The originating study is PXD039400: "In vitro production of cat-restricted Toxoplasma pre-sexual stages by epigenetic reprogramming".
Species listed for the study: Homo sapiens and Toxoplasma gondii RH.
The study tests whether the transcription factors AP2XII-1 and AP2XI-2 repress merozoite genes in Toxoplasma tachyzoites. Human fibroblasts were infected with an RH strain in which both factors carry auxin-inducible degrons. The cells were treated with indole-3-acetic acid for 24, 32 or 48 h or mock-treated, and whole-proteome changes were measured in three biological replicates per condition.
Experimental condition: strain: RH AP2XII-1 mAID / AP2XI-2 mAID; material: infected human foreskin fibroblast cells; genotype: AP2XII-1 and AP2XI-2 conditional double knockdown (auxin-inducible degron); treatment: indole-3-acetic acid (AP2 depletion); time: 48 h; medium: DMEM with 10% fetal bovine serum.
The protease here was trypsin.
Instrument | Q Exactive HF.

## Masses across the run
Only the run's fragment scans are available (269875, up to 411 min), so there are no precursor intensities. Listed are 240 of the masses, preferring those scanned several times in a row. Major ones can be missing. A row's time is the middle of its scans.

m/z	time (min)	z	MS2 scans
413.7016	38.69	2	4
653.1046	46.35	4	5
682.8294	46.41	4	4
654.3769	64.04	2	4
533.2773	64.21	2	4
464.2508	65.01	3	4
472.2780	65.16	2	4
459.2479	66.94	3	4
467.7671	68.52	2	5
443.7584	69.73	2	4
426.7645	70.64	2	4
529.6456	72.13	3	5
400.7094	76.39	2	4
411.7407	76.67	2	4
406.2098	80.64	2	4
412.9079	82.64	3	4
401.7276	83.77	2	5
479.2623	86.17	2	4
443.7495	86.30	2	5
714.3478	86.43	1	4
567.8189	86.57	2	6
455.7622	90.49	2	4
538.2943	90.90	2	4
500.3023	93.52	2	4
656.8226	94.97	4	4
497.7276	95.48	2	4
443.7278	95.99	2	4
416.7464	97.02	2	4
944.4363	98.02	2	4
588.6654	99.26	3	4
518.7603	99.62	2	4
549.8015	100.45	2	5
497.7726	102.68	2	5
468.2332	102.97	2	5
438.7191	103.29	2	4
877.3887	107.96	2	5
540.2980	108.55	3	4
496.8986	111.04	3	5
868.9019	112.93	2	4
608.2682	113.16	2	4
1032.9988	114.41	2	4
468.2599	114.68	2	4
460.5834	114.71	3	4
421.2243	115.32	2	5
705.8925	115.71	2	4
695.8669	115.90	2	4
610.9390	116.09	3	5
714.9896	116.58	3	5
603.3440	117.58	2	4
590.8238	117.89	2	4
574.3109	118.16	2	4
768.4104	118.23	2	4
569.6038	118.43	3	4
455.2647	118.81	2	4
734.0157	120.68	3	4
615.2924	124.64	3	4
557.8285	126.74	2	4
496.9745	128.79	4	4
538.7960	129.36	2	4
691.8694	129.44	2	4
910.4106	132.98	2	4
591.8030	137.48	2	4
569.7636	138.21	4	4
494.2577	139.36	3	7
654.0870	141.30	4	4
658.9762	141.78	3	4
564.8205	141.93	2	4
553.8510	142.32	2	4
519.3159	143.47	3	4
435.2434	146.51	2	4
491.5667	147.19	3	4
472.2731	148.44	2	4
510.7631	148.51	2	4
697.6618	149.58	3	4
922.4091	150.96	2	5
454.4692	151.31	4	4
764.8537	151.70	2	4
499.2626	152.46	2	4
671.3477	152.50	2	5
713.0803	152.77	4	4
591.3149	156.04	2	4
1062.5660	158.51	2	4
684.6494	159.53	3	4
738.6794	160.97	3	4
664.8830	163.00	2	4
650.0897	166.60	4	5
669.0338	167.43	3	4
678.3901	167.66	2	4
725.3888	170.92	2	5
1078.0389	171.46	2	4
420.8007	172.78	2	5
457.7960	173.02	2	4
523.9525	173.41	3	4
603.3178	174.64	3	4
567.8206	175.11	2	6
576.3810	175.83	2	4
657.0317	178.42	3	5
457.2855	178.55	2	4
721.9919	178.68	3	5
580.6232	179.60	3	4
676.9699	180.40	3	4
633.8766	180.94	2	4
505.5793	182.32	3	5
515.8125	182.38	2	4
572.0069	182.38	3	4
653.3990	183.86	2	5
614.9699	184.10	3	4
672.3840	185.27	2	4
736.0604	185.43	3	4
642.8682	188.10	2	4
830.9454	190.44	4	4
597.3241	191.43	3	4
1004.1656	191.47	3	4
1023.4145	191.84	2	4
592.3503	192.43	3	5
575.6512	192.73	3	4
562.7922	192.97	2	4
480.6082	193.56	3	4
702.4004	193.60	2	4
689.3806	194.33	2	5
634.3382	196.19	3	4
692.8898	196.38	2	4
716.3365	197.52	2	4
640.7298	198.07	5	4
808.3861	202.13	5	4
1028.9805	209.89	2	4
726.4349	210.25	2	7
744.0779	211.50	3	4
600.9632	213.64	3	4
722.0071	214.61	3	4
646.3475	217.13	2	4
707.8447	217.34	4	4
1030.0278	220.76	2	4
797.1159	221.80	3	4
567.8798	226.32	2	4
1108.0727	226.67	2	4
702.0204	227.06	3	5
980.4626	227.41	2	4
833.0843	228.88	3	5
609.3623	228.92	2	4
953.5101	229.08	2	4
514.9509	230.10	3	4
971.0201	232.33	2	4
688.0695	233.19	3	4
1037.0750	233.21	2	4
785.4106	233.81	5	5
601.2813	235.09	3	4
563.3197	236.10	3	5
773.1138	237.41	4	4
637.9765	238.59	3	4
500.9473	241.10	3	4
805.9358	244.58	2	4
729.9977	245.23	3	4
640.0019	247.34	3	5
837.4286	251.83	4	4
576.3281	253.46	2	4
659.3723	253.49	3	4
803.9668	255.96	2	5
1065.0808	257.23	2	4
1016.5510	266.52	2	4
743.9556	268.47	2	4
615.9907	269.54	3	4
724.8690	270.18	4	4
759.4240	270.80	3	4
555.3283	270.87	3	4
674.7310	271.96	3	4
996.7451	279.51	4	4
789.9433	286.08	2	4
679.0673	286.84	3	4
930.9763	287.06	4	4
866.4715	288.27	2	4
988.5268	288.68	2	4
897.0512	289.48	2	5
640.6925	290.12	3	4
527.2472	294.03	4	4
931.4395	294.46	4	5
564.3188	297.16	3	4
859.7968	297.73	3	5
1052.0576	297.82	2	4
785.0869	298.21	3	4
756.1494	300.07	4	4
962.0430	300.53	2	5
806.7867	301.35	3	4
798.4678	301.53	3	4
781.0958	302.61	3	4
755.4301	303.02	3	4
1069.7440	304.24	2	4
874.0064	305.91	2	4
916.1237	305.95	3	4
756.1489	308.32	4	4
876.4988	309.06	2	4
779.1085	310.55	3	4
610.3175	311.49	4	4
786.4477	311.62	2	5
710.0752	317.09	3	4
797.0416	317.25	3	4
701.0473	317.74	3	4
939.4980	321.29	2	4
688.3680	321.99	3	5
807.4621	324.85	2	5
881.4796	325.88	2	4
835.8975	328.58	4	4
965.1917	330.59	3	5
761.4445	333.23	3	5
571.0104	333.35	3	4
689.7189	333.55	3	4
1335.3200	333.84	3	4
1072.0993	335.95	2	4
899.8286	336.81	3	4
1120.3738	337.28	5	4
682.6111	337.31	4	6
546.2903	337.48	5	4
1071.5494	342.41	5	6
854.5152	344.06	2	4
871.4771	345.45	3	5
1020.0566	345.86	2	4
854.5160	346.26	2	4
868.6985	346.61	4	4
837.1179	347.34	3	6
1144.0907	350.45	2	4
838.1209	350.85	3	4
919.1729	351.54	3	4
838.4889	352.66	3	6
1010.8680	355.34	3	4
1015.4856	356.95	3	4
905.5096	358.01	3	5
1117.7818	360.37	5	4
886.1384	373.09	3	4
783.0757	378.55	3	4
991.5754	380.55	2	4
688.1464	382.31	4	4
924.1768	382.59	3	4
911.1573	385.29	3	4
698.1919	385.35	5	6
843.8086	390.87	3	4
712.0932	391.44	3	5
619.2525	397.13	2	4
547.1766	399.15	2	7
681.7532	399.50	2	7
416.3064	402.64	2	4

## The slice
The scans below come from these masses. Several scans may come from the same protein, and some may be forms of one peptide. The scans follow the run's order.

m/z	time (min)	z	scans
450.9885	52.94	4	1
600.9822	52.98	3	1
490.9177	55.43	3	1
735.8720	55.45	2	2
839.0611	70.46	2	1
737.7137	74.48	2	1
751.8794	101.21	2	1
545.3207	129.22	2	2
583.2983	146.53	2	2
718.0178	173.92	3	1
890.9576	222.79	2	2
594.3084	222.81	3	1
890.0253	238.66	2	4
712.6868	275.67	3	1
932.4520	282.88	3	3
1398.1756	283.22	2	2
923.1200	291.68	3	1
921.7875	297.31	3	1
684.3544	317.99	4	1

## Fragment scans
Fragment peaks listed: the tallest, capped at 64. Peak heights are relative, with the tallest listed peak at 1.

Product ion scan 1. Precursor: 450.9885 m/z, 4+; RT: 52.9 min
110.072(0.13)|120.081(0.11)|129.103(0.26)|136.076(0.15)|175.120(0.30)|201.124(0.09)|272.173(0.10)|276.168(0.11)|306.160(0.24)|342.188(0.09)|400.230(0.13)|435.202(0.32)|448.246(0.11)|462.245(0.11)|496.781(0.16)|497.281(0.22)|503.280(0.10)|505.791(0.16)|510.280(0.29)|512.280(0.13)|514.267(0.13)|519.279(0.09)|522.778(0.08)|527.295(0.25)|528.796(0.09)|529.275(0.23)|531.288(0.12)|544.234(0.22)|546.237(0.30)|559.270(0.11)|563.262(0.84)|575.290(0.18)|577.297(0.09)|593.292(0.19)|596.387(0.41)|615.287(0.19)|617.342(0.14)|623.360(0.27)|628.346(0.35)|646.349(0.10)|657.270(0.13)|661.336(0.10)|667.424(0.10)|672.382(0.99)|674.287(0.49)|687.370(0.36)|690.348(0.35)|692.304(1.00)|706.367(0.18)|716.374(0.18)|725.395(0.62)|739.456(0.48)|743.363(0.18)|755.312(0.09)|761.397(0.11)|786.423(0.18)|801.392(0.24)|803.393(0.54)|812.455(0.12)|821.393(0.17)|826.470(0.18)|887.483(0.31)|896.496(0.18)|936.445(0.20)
Identified fragments: 175.12 -> y1, 306.16 -> y2, 435.20 -> y3, 563.26 -> y4, 692.30 -> y5, 801.39 -> y14^2+, 739.46 -> b7, 505.79 -> b10^2+, 546.24 -> y4-17, 674.29 -> y5-18, 623.36 -> b6-17, 496.78 -> b10-18^2+
Interpretation: KANKPTVPSSVEQEMR
Assignment confidence: very strong, 99%
Source protein: hydroxyacylglutathione hydrolase (TGVEG_281630, V4ZC32, Toxoplasma gondii)

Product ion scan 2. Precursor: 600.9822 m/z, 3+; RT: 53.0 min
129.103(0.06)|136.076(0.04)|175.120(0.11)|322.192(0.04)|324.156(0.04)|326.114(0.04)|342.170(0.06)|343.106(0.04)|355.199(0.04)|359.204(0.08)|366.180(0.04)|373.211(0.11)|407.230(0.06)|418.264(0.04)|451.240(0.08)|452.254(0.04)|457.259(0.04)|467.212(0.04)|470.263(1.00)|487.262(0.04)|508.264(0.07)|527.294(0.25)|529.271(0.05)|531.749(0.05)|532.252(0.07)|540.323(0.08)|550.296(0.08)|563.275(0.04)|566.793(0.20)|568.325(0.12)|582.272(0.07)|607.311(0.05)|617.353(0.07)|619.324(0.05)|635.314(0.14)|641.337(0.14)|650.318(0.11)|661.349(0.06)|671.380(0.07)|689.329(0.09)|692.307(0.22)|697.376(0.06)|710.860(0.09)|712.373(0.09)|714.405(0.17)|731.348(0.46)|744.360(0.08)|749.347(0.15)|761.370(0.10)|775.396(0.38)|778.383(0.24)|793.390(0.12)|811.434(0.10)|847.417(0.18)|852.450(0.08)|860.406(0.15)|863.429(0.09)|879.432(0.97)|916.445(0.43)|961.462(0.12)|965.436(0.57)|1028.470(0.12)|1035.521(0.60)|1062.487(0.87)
Identified fragments: 175.12 -> y1, 692.31 -> y5, 965.44 -> y8, 1062.49 -> y9, 531.75 -> y9^2+, 860.41 -> y7-18
Interpretation: KANKPTVPSSVEQEMR
Assignment confidence: strong, 85%
Not ruled out: anything else [very weak, 15%]
Source protein: hydroxyacylglutathione hydrolase (TGVEG_281630, V4ZC32, Toxoplasma gondii)

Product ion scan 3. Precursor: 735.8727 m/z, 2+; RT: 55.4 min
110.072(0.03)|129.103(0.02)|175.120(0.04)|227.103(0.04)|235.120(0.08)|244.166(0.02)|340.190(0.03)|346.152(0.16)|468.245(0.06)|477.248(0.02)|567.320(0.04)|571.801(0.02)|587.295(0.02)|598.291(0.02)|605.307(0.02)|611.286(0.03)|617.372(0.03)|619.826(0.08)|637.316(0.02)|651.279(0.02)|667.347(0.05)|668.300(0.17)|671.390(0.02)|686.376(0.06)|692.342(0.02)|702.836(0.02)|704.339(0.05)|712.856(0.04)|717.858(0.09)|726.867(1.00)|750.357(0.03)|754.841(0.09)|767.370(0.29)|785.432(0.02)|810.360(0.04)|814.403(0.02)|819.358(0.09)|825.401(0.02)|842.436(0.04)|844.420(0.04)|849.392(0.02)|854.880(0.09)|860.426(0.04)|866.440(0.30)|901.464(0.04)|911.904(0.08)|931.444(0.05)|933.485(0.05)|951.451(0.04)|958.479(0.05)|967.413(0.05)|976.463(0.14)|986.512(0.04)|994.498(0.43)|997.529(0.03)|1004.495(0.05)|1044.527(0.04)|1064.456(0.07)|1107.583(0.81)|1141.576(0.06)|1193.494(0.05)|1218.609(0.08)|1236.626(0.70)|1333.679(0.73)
Identified fragments: 175.12 -> y1, 611.29 -> y5, 668.30 -> y6, 767.37 -> y7, 866.44 -> y8, 994.50 -> y9, 1107.58 -> y10, 1236.63 -> y11, 1333.68 -> y12, 667.35 -> y12^2+, 235.12 -> b2, 477.25 -> b4, 605.31 -> b5, 651.28 -> y6-17, 1218.61 -> y11-18, 346.15 -> b3-18, 587.30 -> b5-18, 785.43 -> b7-18, 986.51 -> b10-18, 726.87 -> precursor-18^2+, 227.10 -> PE internal, 340.19 -> PEI internal, 468.25 -> PEIQ internal, 567.32 -> PEIQV internal, 110.07 -> imm(H)
Interpretation: HPEIQVVGSGYER
Assignment confidence: very strong, 99%
Source protein: hydroxyacylglutathione hydrolase (TGVEG_281630, V4ZC32, Toxoplasma gondii)

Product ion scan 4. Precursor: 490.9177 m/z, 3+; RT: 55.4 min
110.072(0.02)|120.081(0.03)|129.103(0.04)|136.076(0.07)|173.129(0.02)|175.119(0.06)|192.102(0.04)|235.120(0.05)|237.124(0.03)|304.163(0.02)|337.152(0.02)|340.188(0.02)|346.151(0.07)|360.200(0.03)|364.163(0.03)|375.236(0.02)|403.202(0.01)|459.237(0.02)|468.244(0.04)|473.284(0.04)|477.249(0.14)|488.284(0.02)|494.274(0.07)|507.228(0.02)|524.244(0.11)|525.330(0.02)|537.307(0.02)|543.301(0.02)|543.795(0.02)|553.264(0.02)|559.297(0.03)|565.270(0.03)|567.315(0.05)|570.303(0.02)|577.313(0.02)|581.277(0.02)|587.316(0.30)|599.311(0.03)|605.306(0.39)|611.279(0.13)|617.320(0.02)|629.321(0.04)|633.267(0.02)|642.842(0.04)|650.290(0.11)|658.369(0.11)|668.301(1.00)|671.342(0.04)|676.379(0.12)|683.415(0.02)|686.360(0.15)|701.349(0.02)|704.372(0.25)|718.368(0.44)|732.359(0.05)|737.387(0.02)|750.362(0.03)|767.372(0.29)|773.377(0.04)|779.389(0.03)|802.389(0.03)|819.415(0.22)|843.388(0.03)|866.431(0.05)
Same neutral mass as scan 3, at another charge and at about the same time. Recurring here: that scan's b2, b4, b5, y1, y5, y6, y7 and y8.
Identified fragments: 175.12 -> y1, 304.16 -> y2, 524.24 -> y4, 611.28 -> y5, 668.30 -> y6, 767.37 -> y7, 866.43 -> y8, 235.12 -> b2, 364.16 -> b3, 477.25 -> b4, 605.31 -> b5, 704.37 -> b6, 507.23 -> y4-17, 650.29 -> y6-18, 346.15 -> b3-18, 459.24 -> b4-18, 686.36 -> b6-18, 577.31 -> a5, 676.38 -> a6, 340.19 -> PEI internal, 468.24 -> PEIQ internal, 567.32 -> PEIQV internal, 110.07 -> imm(H), 136.08 -> imm(Y)
Interpretation: HPEIQVVGSGYER
Assignment confidence: very strong, 99%
Source protein: hydroxyacylglutathione hydrolase (TGVEG_281630, V4ZC32, Toxoplasma gondii)

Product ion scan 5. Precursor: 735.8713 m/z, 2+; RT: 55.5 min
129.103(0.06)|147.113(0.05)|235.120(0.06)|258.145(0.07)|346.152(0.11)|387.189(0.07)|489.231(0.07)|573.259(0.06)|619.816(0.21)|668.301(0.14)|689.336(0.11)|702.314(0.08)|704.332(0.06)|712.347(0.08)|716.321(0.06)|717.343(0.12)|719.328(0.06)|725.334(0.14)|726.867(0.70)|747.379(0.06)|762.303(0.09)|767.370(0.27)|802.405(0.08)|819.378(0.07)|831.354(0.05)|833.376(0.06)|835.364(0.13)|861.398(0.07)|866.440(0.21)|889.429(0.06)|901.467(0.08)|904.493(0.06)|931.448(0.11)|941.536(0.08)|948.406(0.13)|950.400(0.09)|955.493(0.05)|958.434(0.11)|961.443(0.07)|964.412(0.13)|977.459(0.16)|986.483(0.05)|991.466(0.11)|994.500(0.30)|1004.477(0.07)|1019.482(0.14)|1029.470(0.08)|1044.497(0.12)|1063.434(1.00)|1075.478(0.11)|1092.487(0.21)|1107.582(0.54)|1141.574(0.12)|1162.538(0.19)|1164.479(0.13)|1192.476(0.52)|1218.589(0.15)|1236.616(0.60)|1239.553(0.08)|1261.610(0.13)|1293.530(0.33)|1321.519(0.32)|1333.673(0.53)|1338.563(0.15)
Same precursor as scan 3 and at about the same time. Recurring here: scan 3's b2, y6, y7, y8, y9, y10, y11 and y12.
Identified fragments: 668.30 -> y6, 767.37 -> y7, 866.44 -> y8, 994.50 -> y9, 1107.58 -> y10, 1236.62 -> y11, 1333.67 -> y12, 235.12 -> b2, 346.15 -> b3-18, 726.87 -> precursor-18^2+
Interpretation: HPEIQVVGSGYER
Assignment confidence: very strong, 99%
Source protein: hydroxyacylglutathione hydrolase (TGVEG_281630, V4ZC32, Toxoplasma gondii)

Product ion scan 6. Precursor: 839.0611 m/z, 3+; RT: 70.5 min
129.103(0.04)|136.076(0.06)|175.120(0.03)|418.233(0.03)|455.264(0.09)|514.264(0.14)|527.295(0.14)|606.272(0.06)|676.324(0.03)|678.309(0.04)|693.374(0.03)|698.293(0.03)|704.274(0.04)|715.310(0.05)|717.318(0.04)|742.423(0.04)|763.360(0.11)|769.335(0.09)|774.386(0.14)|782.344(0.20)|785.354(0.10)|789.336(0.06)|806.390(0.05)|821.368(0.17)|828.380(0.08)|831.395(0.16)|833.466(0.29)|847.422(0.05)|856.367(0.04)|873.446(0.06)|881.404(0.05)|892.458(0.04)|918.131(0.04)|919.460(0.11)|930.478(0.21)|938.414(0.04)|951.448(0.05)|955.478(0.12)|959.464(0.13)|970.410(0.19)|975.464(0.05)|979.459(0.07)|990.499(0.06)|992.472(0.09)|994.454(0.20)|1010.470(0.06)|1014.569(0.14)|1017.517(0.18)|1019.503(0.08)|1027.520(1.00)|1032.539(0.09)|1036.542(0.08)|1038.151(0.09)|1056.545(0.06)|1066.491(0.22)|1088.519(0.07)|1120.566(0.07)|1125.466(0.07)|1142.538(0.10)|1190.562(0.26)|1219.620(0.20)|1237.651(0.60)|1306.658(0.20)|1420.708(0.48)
Identified fragments: none made
Interpretation: unidentified

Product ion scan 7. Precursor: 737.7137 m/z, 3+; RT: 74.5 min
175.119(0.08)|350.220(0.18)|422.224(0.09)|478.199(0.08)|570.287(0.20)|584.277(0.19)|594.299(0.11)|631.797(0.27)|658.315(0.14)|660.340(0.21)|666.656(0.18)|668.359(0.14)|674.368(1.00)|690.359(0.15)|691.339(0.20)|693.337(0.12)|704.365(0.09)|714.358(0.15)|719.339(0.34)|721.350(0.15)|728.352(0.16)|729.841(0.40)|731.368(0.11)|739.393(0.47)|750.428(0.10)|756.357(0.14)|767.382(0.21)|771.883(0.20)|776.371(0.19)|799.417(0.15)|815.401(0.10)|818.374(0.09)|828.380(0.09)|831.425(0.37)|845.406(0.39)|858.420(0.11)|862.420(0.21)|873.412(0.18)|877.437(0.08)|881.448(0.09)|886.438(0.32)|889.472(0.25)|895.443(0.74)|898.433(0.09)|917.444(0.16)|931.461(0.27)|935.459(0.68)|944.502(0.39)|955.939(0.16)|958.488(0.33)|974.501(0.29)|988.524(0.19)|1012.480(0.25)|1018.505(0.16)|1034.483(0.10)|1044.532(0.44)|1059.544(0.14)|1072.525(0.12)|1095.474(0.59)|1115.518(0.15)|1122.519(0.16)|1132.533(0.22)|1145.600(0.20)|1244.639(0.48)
Identified fragments: 422.22 -> y4, 668.36 -> y6, 831.43 -> y7, 944.50 -> y8, 895.44 -> y16^2+, 666.66 -> y18^3+, 350.22 -> b3, 815.40 -> b7, 584.28 -> b11^2+, 690.36 -> b13^2+, 771.88 -> b14^2+, 845.41 -> b15^2+, 886.44 -> y16-18^2+, 660.34 -> b6-18, 898.43 -> b8-18, 1012.48 -> b10-18, 731.37 -> precursor-18^3+
Interpretation: VLHAPC(cam)HTGGHVLYFVTSSK isolated at M+1
Assignment confidence: strong, 90%
Source protein: hydroxyacylglutathione hydrolase (TGVEG_281630, V4ZC32, Toxoplasma gondii)

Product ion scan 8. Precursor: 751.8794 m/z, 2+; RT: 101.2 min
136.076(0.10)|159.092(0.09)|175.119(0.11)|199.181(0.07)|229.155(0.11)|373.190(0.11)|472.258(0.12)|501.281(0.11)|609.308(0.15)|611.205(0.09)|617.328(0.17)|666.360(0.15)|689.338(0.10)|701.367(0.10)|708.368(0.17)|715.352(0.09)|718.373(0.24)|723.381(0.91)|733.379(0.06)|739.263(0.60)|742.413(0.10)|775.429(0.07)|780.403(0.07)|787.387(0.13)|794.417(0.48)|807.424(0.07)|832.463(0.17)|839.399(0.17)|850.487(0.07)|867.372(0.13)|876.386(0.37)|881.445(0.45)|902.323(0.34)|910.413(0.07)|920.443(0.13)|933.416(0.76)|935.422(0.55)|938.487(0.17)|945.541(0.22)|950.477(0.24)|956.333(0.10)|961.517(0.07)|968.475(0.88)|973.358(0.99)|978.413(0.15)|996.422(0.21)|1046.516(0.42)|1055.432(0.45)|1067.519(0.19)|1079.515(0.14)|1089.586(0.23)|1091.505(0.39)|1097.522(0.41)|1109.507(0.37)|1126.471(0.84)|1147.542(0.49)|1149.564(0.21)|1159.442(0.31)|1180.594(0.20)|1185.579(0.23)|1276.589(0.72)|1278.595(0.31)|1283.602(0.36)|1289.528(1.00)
Identified fragments: 175.12 -> y1, 501.28 -> y5, 1147.54 -> y10, 1276.59 -> y11, 199.18 -> a2
Interpretation: LIESM(ox)HKM(ox)ASAPR
Assignment confidence: strong, 90%
Source protein: Neuronal acetylcholine receptor subunit alpha-4 (CHRNA4, P43681, Homo sapiens)

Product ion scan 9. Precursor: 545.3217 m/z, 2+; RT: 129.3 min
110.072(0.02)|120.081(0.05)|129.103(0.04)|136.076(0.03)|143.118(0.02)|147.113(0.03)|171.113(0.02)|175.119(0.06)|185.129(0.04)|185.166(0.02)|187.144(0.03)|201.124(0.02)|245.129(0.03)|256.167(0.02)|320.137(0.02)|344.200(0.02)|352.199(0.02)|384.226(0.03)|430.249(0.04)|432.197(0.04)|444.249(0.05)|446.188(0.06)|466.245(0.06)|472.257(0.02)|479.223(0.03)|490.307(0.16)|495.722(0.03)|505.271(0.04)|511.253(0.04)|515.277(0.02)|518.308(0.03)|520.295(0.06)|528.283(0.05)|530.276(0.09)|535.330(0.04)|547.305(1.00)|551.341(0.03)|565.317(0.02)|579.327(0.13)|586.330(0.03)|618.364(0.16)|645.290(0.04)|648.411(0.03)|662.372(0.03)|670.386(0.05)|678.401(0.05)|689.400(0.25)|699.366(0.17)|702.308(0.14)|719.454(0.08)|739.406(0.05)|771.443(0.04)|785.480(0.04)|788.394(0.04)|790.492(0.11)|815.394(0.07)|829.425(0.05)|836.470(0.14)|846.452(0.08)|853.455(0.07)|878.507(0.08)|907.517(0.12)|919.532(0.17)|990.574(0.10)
Identified fragments: 147.11 -> y1, 535.33 -> y4, 648.41 -> y5, 719.45 -> y6, 790.49 -> y7, 919.53 -> y8, 990.57 -> y9, 171.11 -> b2, 129.10 -> y1-18, 518.31 -> y4-17, 143.12 -> a2, 120.08 -> imm(F)
Interpretation: VAEAALQIFK
Assignment confidence: strong, 90%
Source protein: Sister chromatid cohesion protein PDS5 homolog B (PDS5B, Q9NTI5, Homo sapiens)

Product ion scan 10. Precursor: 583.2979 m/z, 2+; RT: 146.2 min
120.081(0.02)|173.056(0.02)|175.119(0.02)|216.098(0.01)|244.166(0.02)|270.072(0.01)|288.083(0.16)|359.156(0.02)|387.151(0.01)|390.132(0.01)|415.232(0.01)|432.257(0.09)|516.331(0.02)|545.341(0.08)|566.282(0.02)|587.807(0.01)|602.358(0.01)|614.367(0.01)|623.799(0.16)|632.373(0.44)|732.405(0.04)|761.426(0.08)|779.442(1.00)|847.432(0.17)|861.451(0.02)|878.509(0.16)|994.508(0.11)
Identified fragments: 175.12 -> y1, 432.26 -> y4, 545.34 -> y5, 632.37 -> y6, 779.44 -> y7, 878.51 -> y8, 173.06 -> b2, 288.08 -> b3, 387.15 -> b4, 415.23 -> y4-17, 614.37 -> y6-18, 761.43 -> y7-18, 270.07 -> b3-18, 359.16 -> a4, 120.08 -> imm(F)
Interpretation: DGDVFSLGSLR
Assignment confidence: very strong, 99%
Source protein: hydroxyacylglutathione hydrolase (TGVEG_281630, V4ZC32, Toxoplasma gondii)

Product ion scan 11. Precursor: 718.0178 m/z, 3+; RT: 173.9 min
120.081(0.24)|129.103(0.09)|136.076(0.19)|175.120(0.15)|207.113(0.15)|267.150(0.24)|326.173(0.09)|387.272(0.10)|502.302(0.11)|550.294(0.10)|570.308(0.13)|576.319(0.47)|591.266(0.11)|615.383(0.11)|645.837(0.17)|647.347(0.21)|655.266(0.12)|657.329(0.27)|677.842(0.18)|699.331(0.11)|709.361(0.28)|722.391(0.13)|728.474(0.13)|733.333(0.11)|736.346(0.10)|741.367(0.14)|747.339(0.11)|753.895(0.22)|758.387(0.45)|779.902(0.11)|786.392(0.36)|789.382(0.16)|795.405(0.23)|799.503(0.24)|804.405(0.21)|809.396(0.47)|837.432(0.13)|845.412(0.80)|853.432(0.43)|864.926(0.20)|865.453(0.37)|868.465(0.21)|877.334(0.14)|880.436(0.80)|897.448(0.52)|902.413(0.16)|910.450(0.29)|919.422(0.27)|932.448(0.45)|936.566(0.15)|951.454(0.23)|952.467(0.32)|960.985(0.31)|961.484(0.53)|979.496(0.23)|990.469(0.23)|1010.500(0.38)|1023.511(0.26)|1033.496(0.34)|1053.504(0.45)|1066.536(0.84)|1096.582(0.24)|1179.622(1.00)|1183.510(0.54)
Identified fragments: 175.12 -> y1, 387.27 -> y3, 502.30 -> y4, 615.38 -> y5, 728.47 -> y6, 799.50 -> y7, 936.57 -> y8, 1096.58 -> y9, 864.93 -> y15^2+, 677.84 -> y11-17^2+, 741.37 -> y12-18^2+, 267.15 -> a2, 120.08 -> imm(F)
Interpretation: FFEGTAQQM(ox)C(cam)HALLDVIR
Assignment confidence: strong, 90%
Source protein: hydroxyacylglutathione hydrolase (TGVEG_281630, V4ZC32, Toxoplasma gondii)
Probable second peptide in the scan: EQLSVAC(cam)VDFLR, charge 2, m/z 718.86; its peaks: 809.40 -> y6, 880.44 -> y7, 1066.54 -> y9, 1179.62 -> y10

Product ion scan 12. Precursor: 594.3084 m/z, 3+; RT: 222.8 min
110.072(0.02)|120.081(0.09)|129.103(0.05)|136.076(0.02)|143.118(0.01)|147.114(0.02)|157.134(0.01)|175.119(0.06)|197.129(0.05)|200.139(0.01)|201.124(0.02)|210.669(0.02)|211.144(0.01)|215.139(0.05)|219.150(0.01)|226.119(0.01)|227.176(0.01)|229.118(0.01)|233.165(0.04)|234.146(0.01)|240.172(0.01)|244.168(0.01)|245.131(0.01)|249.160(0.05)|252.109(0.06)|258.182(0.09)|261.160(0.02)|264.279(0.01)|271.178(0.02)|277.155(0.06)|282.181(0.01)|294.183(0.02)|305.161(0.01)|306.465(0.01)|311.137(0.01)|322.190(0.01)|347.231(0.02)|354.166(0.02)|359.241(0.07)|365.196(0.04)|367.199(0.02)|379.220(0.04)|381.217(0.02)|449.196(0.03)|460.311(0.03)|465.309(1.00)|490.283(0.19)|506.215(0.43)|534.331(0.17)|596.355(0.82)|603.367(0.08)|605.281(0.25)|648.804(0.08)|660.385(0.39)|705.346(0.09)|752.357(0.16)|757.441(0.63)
Identified fragments: 175.12 -> y1, 449.20 -> y4, 506.22 -> y5, 605.28 -> y6, 752.36 -> y7, 282.18 -> b3, 120.08 -> imm(F)
Interpretation: APILFTGDTLFVGGC(cam)GR
Assignment confidence: strong, 90%
Source protein: hydroxyacylglutathione hydrolase (TGVEG_281630, V4ZC32, Toxoplasma gondii)

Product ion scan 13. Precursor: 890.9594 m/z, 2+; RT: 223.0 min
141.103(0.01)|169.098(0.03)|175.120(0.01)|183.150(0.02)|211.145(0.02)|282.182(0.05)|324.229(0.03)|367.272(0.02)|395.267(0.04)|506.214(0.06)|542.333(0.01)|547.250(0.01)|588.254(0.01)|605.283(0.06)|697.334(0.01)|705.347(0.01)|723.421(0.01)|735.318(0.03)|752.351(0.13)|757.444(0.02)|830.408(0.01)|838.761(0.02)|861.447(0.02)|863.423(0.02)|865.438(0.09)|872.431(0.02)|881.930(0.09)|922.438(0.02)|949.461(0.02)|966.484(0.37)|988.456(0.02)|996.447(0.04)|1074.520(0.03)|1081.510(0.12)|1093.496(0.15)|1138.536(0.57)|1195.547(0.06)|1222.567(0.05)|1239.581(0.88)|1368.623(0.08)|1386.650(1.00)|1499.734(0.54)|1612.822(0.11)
The same neutral mass as scan 12, in a different charge state and at about the same time. Shared peaks include that scan's b3, y1, y5, y6 and y7.
Identified fragments: 175.12 -> y1, 506.21 -> y5, 605.28 -> y6, 752.35 -> y7, 865.44 -> y8, 966.48 -> y9, 1081.51 -> y10, 1138.54 -> y11, 1239.58 -> y12, 1386.65 -> y13, 1499.73 -> y14, 1612.82 -> y15, 169.10 -> b2, 282.18 -> b3, 395.27 -> b4, 542.33 -> b5, 588.25 -> y6-17, 735.32 -> y7-17, 949.46 -> y9-17, 1222.57 -> y12-17, 141.10 -> a2, 367.27 -> a4, 183.15 -> PI-28 internal, 211.15 -> PI internal, 324.23 -> PIL internal
Interpretation: APILFTGDTLFVGGC(cam)GR
Assignment confidence: very strong, 99%
Source protein: hydroxyacylglutathione hydrolase (TGVEG_281630, V4ZC32, Toxoplasma gondii)

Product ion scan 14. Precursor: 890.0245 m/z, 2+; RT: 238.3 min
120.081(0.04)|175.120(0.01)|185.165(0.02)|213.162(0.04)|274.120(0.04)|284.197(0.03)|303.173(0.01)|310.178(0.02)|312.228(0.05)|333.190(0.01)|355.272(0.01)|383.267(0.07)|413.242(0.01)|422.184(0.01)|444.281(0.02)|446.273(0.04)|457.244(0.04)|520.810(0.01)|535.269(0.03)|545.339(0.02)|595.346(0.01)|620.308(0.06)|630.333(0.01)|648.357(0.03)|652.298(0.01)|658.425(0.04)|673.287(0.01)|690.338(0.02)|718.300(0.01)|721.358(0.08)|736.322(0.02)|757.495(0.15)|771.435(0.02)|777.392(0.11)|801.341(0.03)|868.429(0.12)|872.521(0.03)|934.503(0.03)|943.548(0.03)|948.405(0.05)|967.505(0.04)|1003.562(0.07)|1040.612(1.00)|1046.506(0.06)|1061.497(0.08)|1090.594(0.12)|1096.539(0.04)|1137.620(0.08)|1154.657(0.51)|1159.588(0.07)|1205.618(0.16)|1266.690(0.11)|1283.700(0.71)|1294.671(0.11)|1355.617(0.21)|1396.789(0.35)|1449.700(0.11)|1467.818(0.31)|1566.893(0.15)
Identified fragments: none made
Interpretation: not identified
A peptide near this m/z would explain some peaks: GLGTDEDSLIEIIC(cam)SR, charge 2, m/z 889.44; its peaks: 175.12 -> y1, 422.18 -> y3, 535.27 -> y4, 777.39 -> y6, 1003.56 -> y8, 1090.59 -> y9, 1205.62 -> y10

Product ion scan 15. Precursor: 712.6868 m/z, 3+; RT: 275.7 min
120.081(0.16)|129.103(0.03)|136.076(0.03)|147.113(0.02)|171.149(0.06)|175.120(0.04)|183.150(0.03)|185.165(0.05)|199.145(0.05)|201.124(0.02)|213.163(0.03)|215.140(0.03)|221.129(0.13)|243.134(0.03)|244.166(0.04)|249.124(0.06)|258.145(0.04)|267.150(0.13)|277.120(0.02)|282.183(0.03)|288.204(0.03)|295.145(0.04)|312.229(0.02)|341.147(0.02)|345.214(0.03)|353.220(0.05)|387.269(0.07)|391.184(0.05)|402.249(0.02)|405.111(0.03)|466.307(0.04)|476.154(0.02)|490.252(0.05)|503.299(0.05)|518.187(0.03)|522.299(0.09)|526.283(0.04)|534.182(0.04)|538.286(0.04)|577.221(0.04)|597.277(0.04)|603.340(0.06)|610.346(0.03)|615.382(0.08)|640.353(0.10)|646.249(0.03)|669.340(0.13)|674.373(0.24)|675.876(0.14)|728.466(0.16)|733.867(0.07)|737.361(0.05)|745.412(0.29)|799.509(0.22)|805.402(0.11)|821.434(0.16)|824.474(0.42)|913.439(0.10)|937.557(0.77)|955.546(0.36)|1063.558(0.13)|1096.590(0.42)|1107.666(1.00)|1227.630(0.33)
Against scan 11, the neutral mass is about 15.99 Da lighter. Shared peaks include that scan's y1, y3, y5, y6, y7 and y9.
Identified fragments: 175.12 -> y1, 288.20 -> y2, 387.27 -> y3, 615.38 -> y5, 728.47 -> y6, 799.51 -> y7, 1096.59 -> y9, 1227.63 -> y10, 295.15 -> b2, 669.34 -> y11-18^2+, 733.87 -> y12-17^2+, 267.15 -> a2, 120.08 -> imm(F)
Interpretation: FFEGTAQQMC(cam)HALLDVIR
Assignment confidence: very strong, 99%
Source protein: hydroxyacylglutathione hydrolase (TGVEG_281630, V4ZC32, Toxoplasma gondii)

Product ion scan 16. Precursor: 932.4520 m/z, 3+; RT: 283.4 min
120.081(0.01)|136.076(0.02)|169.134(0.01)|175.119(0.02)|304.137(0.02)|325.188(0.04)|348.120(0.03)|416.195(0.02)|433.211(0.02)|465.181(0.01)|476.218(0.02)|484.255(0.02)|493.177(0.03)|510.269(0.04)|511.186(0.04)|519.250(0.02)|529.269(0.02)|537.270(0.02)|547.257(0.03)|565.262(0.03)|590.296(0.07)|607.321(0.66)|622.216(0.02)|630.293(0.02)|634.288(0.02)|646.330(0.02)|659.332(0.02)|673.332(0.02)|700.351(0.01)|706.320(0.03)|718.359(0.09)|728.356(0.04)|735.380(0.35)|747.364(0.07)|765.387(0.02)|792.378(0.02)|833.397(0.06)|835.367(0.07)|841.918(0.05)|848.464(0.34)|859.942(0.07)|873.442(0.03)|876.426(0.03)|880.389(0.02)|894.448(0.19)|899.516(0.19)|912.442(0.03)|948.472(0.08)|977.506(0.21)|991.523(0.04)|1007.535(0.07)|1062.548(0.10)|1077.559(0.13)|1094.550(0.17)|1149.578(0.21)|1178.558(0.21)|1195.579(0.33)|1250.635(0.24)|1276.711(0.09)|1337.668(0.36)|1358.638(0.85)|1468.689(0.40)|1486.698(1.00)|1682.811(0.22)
Identified fragments: 175.12 -> y1, 510.27 -> y4, 607.32 -> y5, 735.38 -> y6, 848.46 -> y7, 977.51 -> y8, 1195.58 -> y9, 1358.64 -> y10, 1486.70 -> y11, 1682.81 -> y13, 841.92 -> y13^2+, 565.26 -> b6, 912.44 -> b9, 590.30 -> y5-17, 718.36 -> y6-17, 1178.56 -> y9-17, 1468.69 -> y11-18, 833.40 -> y13-17^2+, 547.26 -> b6-18, 634.29 -> b7-18, 747.36 -> b8-18, 537.27 -> a6, 325.19 -> PVQ internal, 348.12 -> W(diox)E internal, 433.21 -> PSTF internal, 511.19 -> YW(diox)E internal, 706.32 -> PVQYW(diox) internal, 835.37 -> PVQYW(diox)E internal, 120.08 -> imm(F), 136.08 -> imm(Y)
Interpretation: ASYSGVSLFSNPVQYW(diox)EIQPSTFR
Assignment confidence: strong, 90%
Source protein: Decorin (DCN, P07585, Homo sapiens)

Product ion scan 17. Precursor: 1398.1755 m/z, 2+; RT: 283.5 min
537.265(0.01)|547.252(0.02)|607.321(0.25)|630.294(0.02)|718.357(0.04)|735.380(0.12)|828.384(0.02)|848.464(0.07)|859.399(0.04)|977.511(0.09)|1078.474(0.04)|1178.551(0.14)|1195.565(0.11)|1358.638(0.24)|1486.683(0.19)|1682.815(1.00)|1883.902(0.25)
Identified fragments: 607.32 -> y5, 735.38 -> y6, 848.46 -> y7, 977.51 -> y8, 1195.57 -> y9, 1358.64 -> y10, 1486.68 -> y11, 1682.82 -> y13, 1883.90 -> y15, 718.36 -> y6-17, 1178.55 -> y9-17, 547.25 -> b6-18
Interpretation: ASYSGVSLFSNPVQYW(diox)EIQPSTFR
Assignment confidence: weak, 40%
Not ruled out: anything else [weak, 60%]
Source protein: Decorin (DCN, P07585, Homo sapiens), if the peptide is right

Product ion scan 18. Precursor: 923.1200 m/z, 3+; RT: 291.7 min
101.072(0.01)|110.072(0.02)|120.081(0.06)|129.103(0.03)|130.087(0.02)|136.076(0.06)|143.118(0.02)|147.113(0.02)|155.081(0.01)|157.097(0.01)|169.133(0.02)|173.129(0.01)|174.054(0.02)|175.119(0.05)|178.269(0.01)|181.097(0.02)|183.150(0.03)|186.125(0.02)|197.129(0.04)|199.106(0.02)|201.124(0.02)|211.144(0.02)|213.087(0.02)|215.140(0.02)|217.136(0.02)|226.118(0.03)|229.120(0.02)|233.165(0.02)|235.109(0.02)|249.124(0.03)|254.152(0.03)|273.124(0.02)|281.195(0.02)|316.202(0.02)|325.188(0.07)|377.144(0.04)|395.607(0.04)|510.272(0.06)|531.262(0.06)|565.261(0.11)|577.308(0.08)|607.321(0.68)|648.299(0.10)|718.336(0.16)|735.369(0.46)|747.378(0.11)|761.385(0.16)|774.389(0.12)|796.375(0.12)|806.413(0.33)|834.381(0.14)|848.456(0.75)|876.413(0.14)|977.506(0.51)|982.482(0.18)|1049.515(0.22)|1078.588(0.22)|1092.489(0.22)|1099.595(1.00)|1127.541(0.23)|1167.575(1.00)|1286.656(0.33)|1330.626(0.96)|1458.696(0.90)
Identified fragments: 175.12 -> y1, 510.27 -> y4, 607.32 -> y5, 735.37 -> y6, 848.46 -> y7, 977.51 -> y8, 1167.58 -> y9, 1330.63 -> y10, 1458.70 -> y11, 565.26 -> b6, 876.41 -> y14-17^2+, 1049.52 -> y17-18^2+, 747.38 -> b8-18, 129.10 -> GV-28 internal, 157.10 -> GV internal, 169.13 -> PV-28 internal, 173.13 -> SL-28 internal, 197.13 -> PV internal, 201.12 -> SL internal, 226.12 -> QP internal, 235.11 -> FS internal, 249.12 -> TF internal, 325.19 -> PVQ internal, 101.07 -> imm(Q), 120.08 -> imm(F), 136.08 -> imm(Y)
Interpretation: ASYSGVSLFSNPVQYW(kyn)EIQPSTFR
Assignment confidence: weak, 40%
Not ruled out: anything else [weak, 60%]
Source protein: Decorin (DCN, P07585, Homo sapiens), if the peptide is right

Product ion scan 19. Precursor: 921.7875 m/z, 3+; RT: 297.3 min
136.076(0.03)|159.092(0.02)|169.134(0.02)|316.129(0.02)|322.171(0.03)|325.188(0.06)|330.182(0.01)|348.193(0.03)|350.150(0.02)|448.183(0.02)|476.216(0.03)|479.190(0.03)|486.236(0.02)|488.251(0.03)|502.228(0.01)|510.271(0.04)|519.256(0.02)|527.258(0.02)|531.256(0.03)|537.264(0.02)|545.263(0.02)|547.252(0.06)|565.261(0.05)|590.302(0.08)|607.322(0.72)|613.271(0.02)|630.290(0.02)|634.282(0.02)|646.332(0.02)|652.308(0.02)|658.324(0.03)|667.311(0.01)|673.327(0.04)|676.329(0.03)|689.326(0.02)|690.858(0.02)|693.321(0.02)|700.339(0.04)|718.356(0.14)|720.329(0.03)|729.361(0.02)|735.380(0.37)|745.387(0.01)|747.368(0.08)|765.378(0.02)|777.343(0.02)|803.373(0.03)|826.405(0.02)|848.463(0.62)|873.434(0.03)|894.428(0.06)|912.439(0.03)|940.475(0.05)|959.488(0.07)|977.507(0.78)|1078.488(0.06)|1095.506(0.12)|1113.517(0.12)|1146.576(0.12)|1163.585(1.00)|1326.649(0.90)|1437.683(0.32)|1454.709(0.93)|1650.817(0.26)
Against scan 16, the neutral mass is about 31.99 Da lighter. Shared peaks include that scan's b6, b9, y4, y5, y6, y7 and y8. Moved by the same mass: scan 16's y9 to 1163.59, y10 to 1326.65, y11 to 1454.71, y13 to 1650.82.
Identified fragments: 510.27 -> y4, 607.32 -> y5, 735.38 -> y6, 848.46 -> y7, 977.51 -> y8, 1163.59 -> y9, 1326.65 -> y10, 1454.71 -> y11, 1650.82 -> y13, 565.26 -> b6, 765.38 -> b8, 912.44 -> b9, 1113.52 -> b11, 718.36 -> y6-17, 959.49 -> y8-18, 448.18 -> b5-18, 547.25 -> b6-18, 634.28 -> b7-18, 747.37 -> b8-18, 894.43 -> b9-18, 1095.51 -> b11-18, 537.26 -> a6, 316.13 -> WE internal, 325.19 -> PVQ internal, 330.18 -> SLF-18 internal, 348.19 -> SLF internal, 350.15 -> YW internal, 479.19 -> YWE internal, 488.25 -> PVQY internal, 803.37 -> PVQYWE internal, 136.08 -> imm(Y), 159.09 -> imm(W)
Interpretation: ASYSGVSLFSNPVQYWEIQPSTFR
Assignment confidence: very strong, 99%
Source protein: Decorin (DCN, P07585, Homo sapiens)

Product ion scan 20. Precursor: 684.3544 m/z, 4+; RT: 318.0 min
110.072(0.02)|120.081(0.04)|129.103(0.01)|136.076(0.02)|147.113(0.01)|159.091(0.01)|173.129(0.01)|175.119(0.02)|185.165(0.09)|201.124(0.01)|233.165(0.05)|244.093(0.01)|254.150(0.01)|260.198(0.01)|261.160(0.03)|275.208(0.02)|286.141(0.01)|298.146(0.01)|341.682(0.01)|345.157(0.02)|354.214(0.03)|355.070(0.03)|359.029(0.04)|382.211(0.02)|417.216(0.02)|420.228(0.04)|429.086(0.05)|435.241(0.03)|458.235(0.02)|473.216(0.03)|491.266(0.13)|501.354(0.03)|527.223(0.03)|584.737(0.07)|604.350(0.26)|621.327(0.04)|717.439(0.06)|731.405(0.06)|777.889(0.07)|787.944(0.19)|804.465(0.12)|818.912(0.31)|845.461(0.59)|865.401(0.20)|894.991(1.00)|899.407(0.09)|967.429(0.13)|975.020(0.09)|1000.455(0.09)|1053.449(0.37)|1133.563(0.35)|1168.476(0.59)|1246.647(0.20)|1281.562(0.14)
Identified fragments: 147.11 -> y1, 260.20 -> y2, 420.23 -> y3, 491.27 -> y4, 604.35 -> y5, 717.44 -> y6, 804.47 -> y7, 129.10 -> y1-18, 818.91 -> b15-18^2+, 185.17 -> a2, 110.07 -> imm(H), 120.08 -> imm(F)
Interpretation: VLSFTHPISFHSAETFESLLAC(cam)LK
Assignment confidence: strong, 90%
Source protein: Sister chromatid cohesion protein PDS5 homolog B (PDS5B, Q9NTI5, Homo sapiens)

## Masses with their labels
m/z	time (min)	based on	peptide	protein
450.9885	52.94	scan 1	KANKPTVPSSVEQEMR	hydroxyacylglutathione hydrolase (V4ZC32)
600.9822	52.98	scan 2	KANKPTVPSSVEQEMR	hydroxyacylglutathione hydrolase (V4ZC32)
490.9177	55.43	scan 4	HPEIQVVGSGYER	hydroxyacylglutathione hydrolase (V4ZC32)
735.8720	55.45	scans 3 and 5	HPEIQVVGSGYER	hydroxyacylglutathione hydrolase (V4ZC32)
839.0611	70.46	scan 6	not assigned	-
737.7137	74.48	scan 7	VLHAPC(cam)HTGGHVLYFVTSSK isolated at M+1	hydroxyacylglutathione hydrolase (V4ZC32)
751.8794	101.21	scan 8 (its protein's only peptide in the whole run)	LIESM(ox)HKM(ox)ASAPR	CHRNA4 (rests on one peptide)
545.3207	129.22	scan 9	VAEAALQIFK	PDS5B
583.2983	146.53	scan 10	DGDVFSLGSLR	hydroxyacylglutathione hydrolase (V4ZC32)
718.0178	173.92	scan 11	FFEGTAQQM(ox)C(cam)HALLDVIR	hydroxyacylglutathione hydrolase (V4ZC32)
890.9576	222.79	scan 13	APILFTGDTLFVGGC(cam)GR	hydroxyacylglutathione hydrolase (V4ZC32)
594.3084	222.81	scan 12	APILFTGDTLFVGGC(cam)GR	hydroxyacylglutathione hydrolase (V4ZC32)
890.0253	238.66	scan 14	not assigned	-
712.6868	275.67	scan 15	FFEGTAQQMC(cam)HALLDVIR	hydroxyacylglutathione hydrolase (V4ZC32)
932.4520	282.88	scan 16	ASYSGVSLFSNPVQYW(diox)EIQPSTFR	DCN
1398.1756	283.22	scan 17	ASYSGVSLFSNPVQYW(diox)EIQPSTFR (only a guess)	DCN, if the peptide is right
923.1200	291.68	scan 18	ASYSGVSLFSNPVQYW(kyn)EIQPSTFR (only a guess)	DCN, if the peptide is right
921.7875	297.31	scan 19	ASYSGVSLFSNPVQYWEIQPSTFR	DCN
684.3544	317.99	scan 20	VLSFTHPISFHSAETFESLLAC(cam)LK	PDS5B

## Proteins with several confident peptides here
- Scans 1, 2, 3, 4, 5, 7, 10, 11, 12, 13 and 15: 6 peptides of hydroxyacylglutathione hydrolase (TGVEG_281630, V4ZC32, Toxoplasma gondii). These scans cover residues 261-273, 283-293, 296-315, 321-355 and 399-414 of its 450 residues.
- Scans 9 and 20: 2 peptides of Sister chromatid cohesion protein PDS5 homolog B (PDS5B, Q9NTI5, Homo sapiens). These scans cover residues 655-678 and 684-693 of its 1447 residues.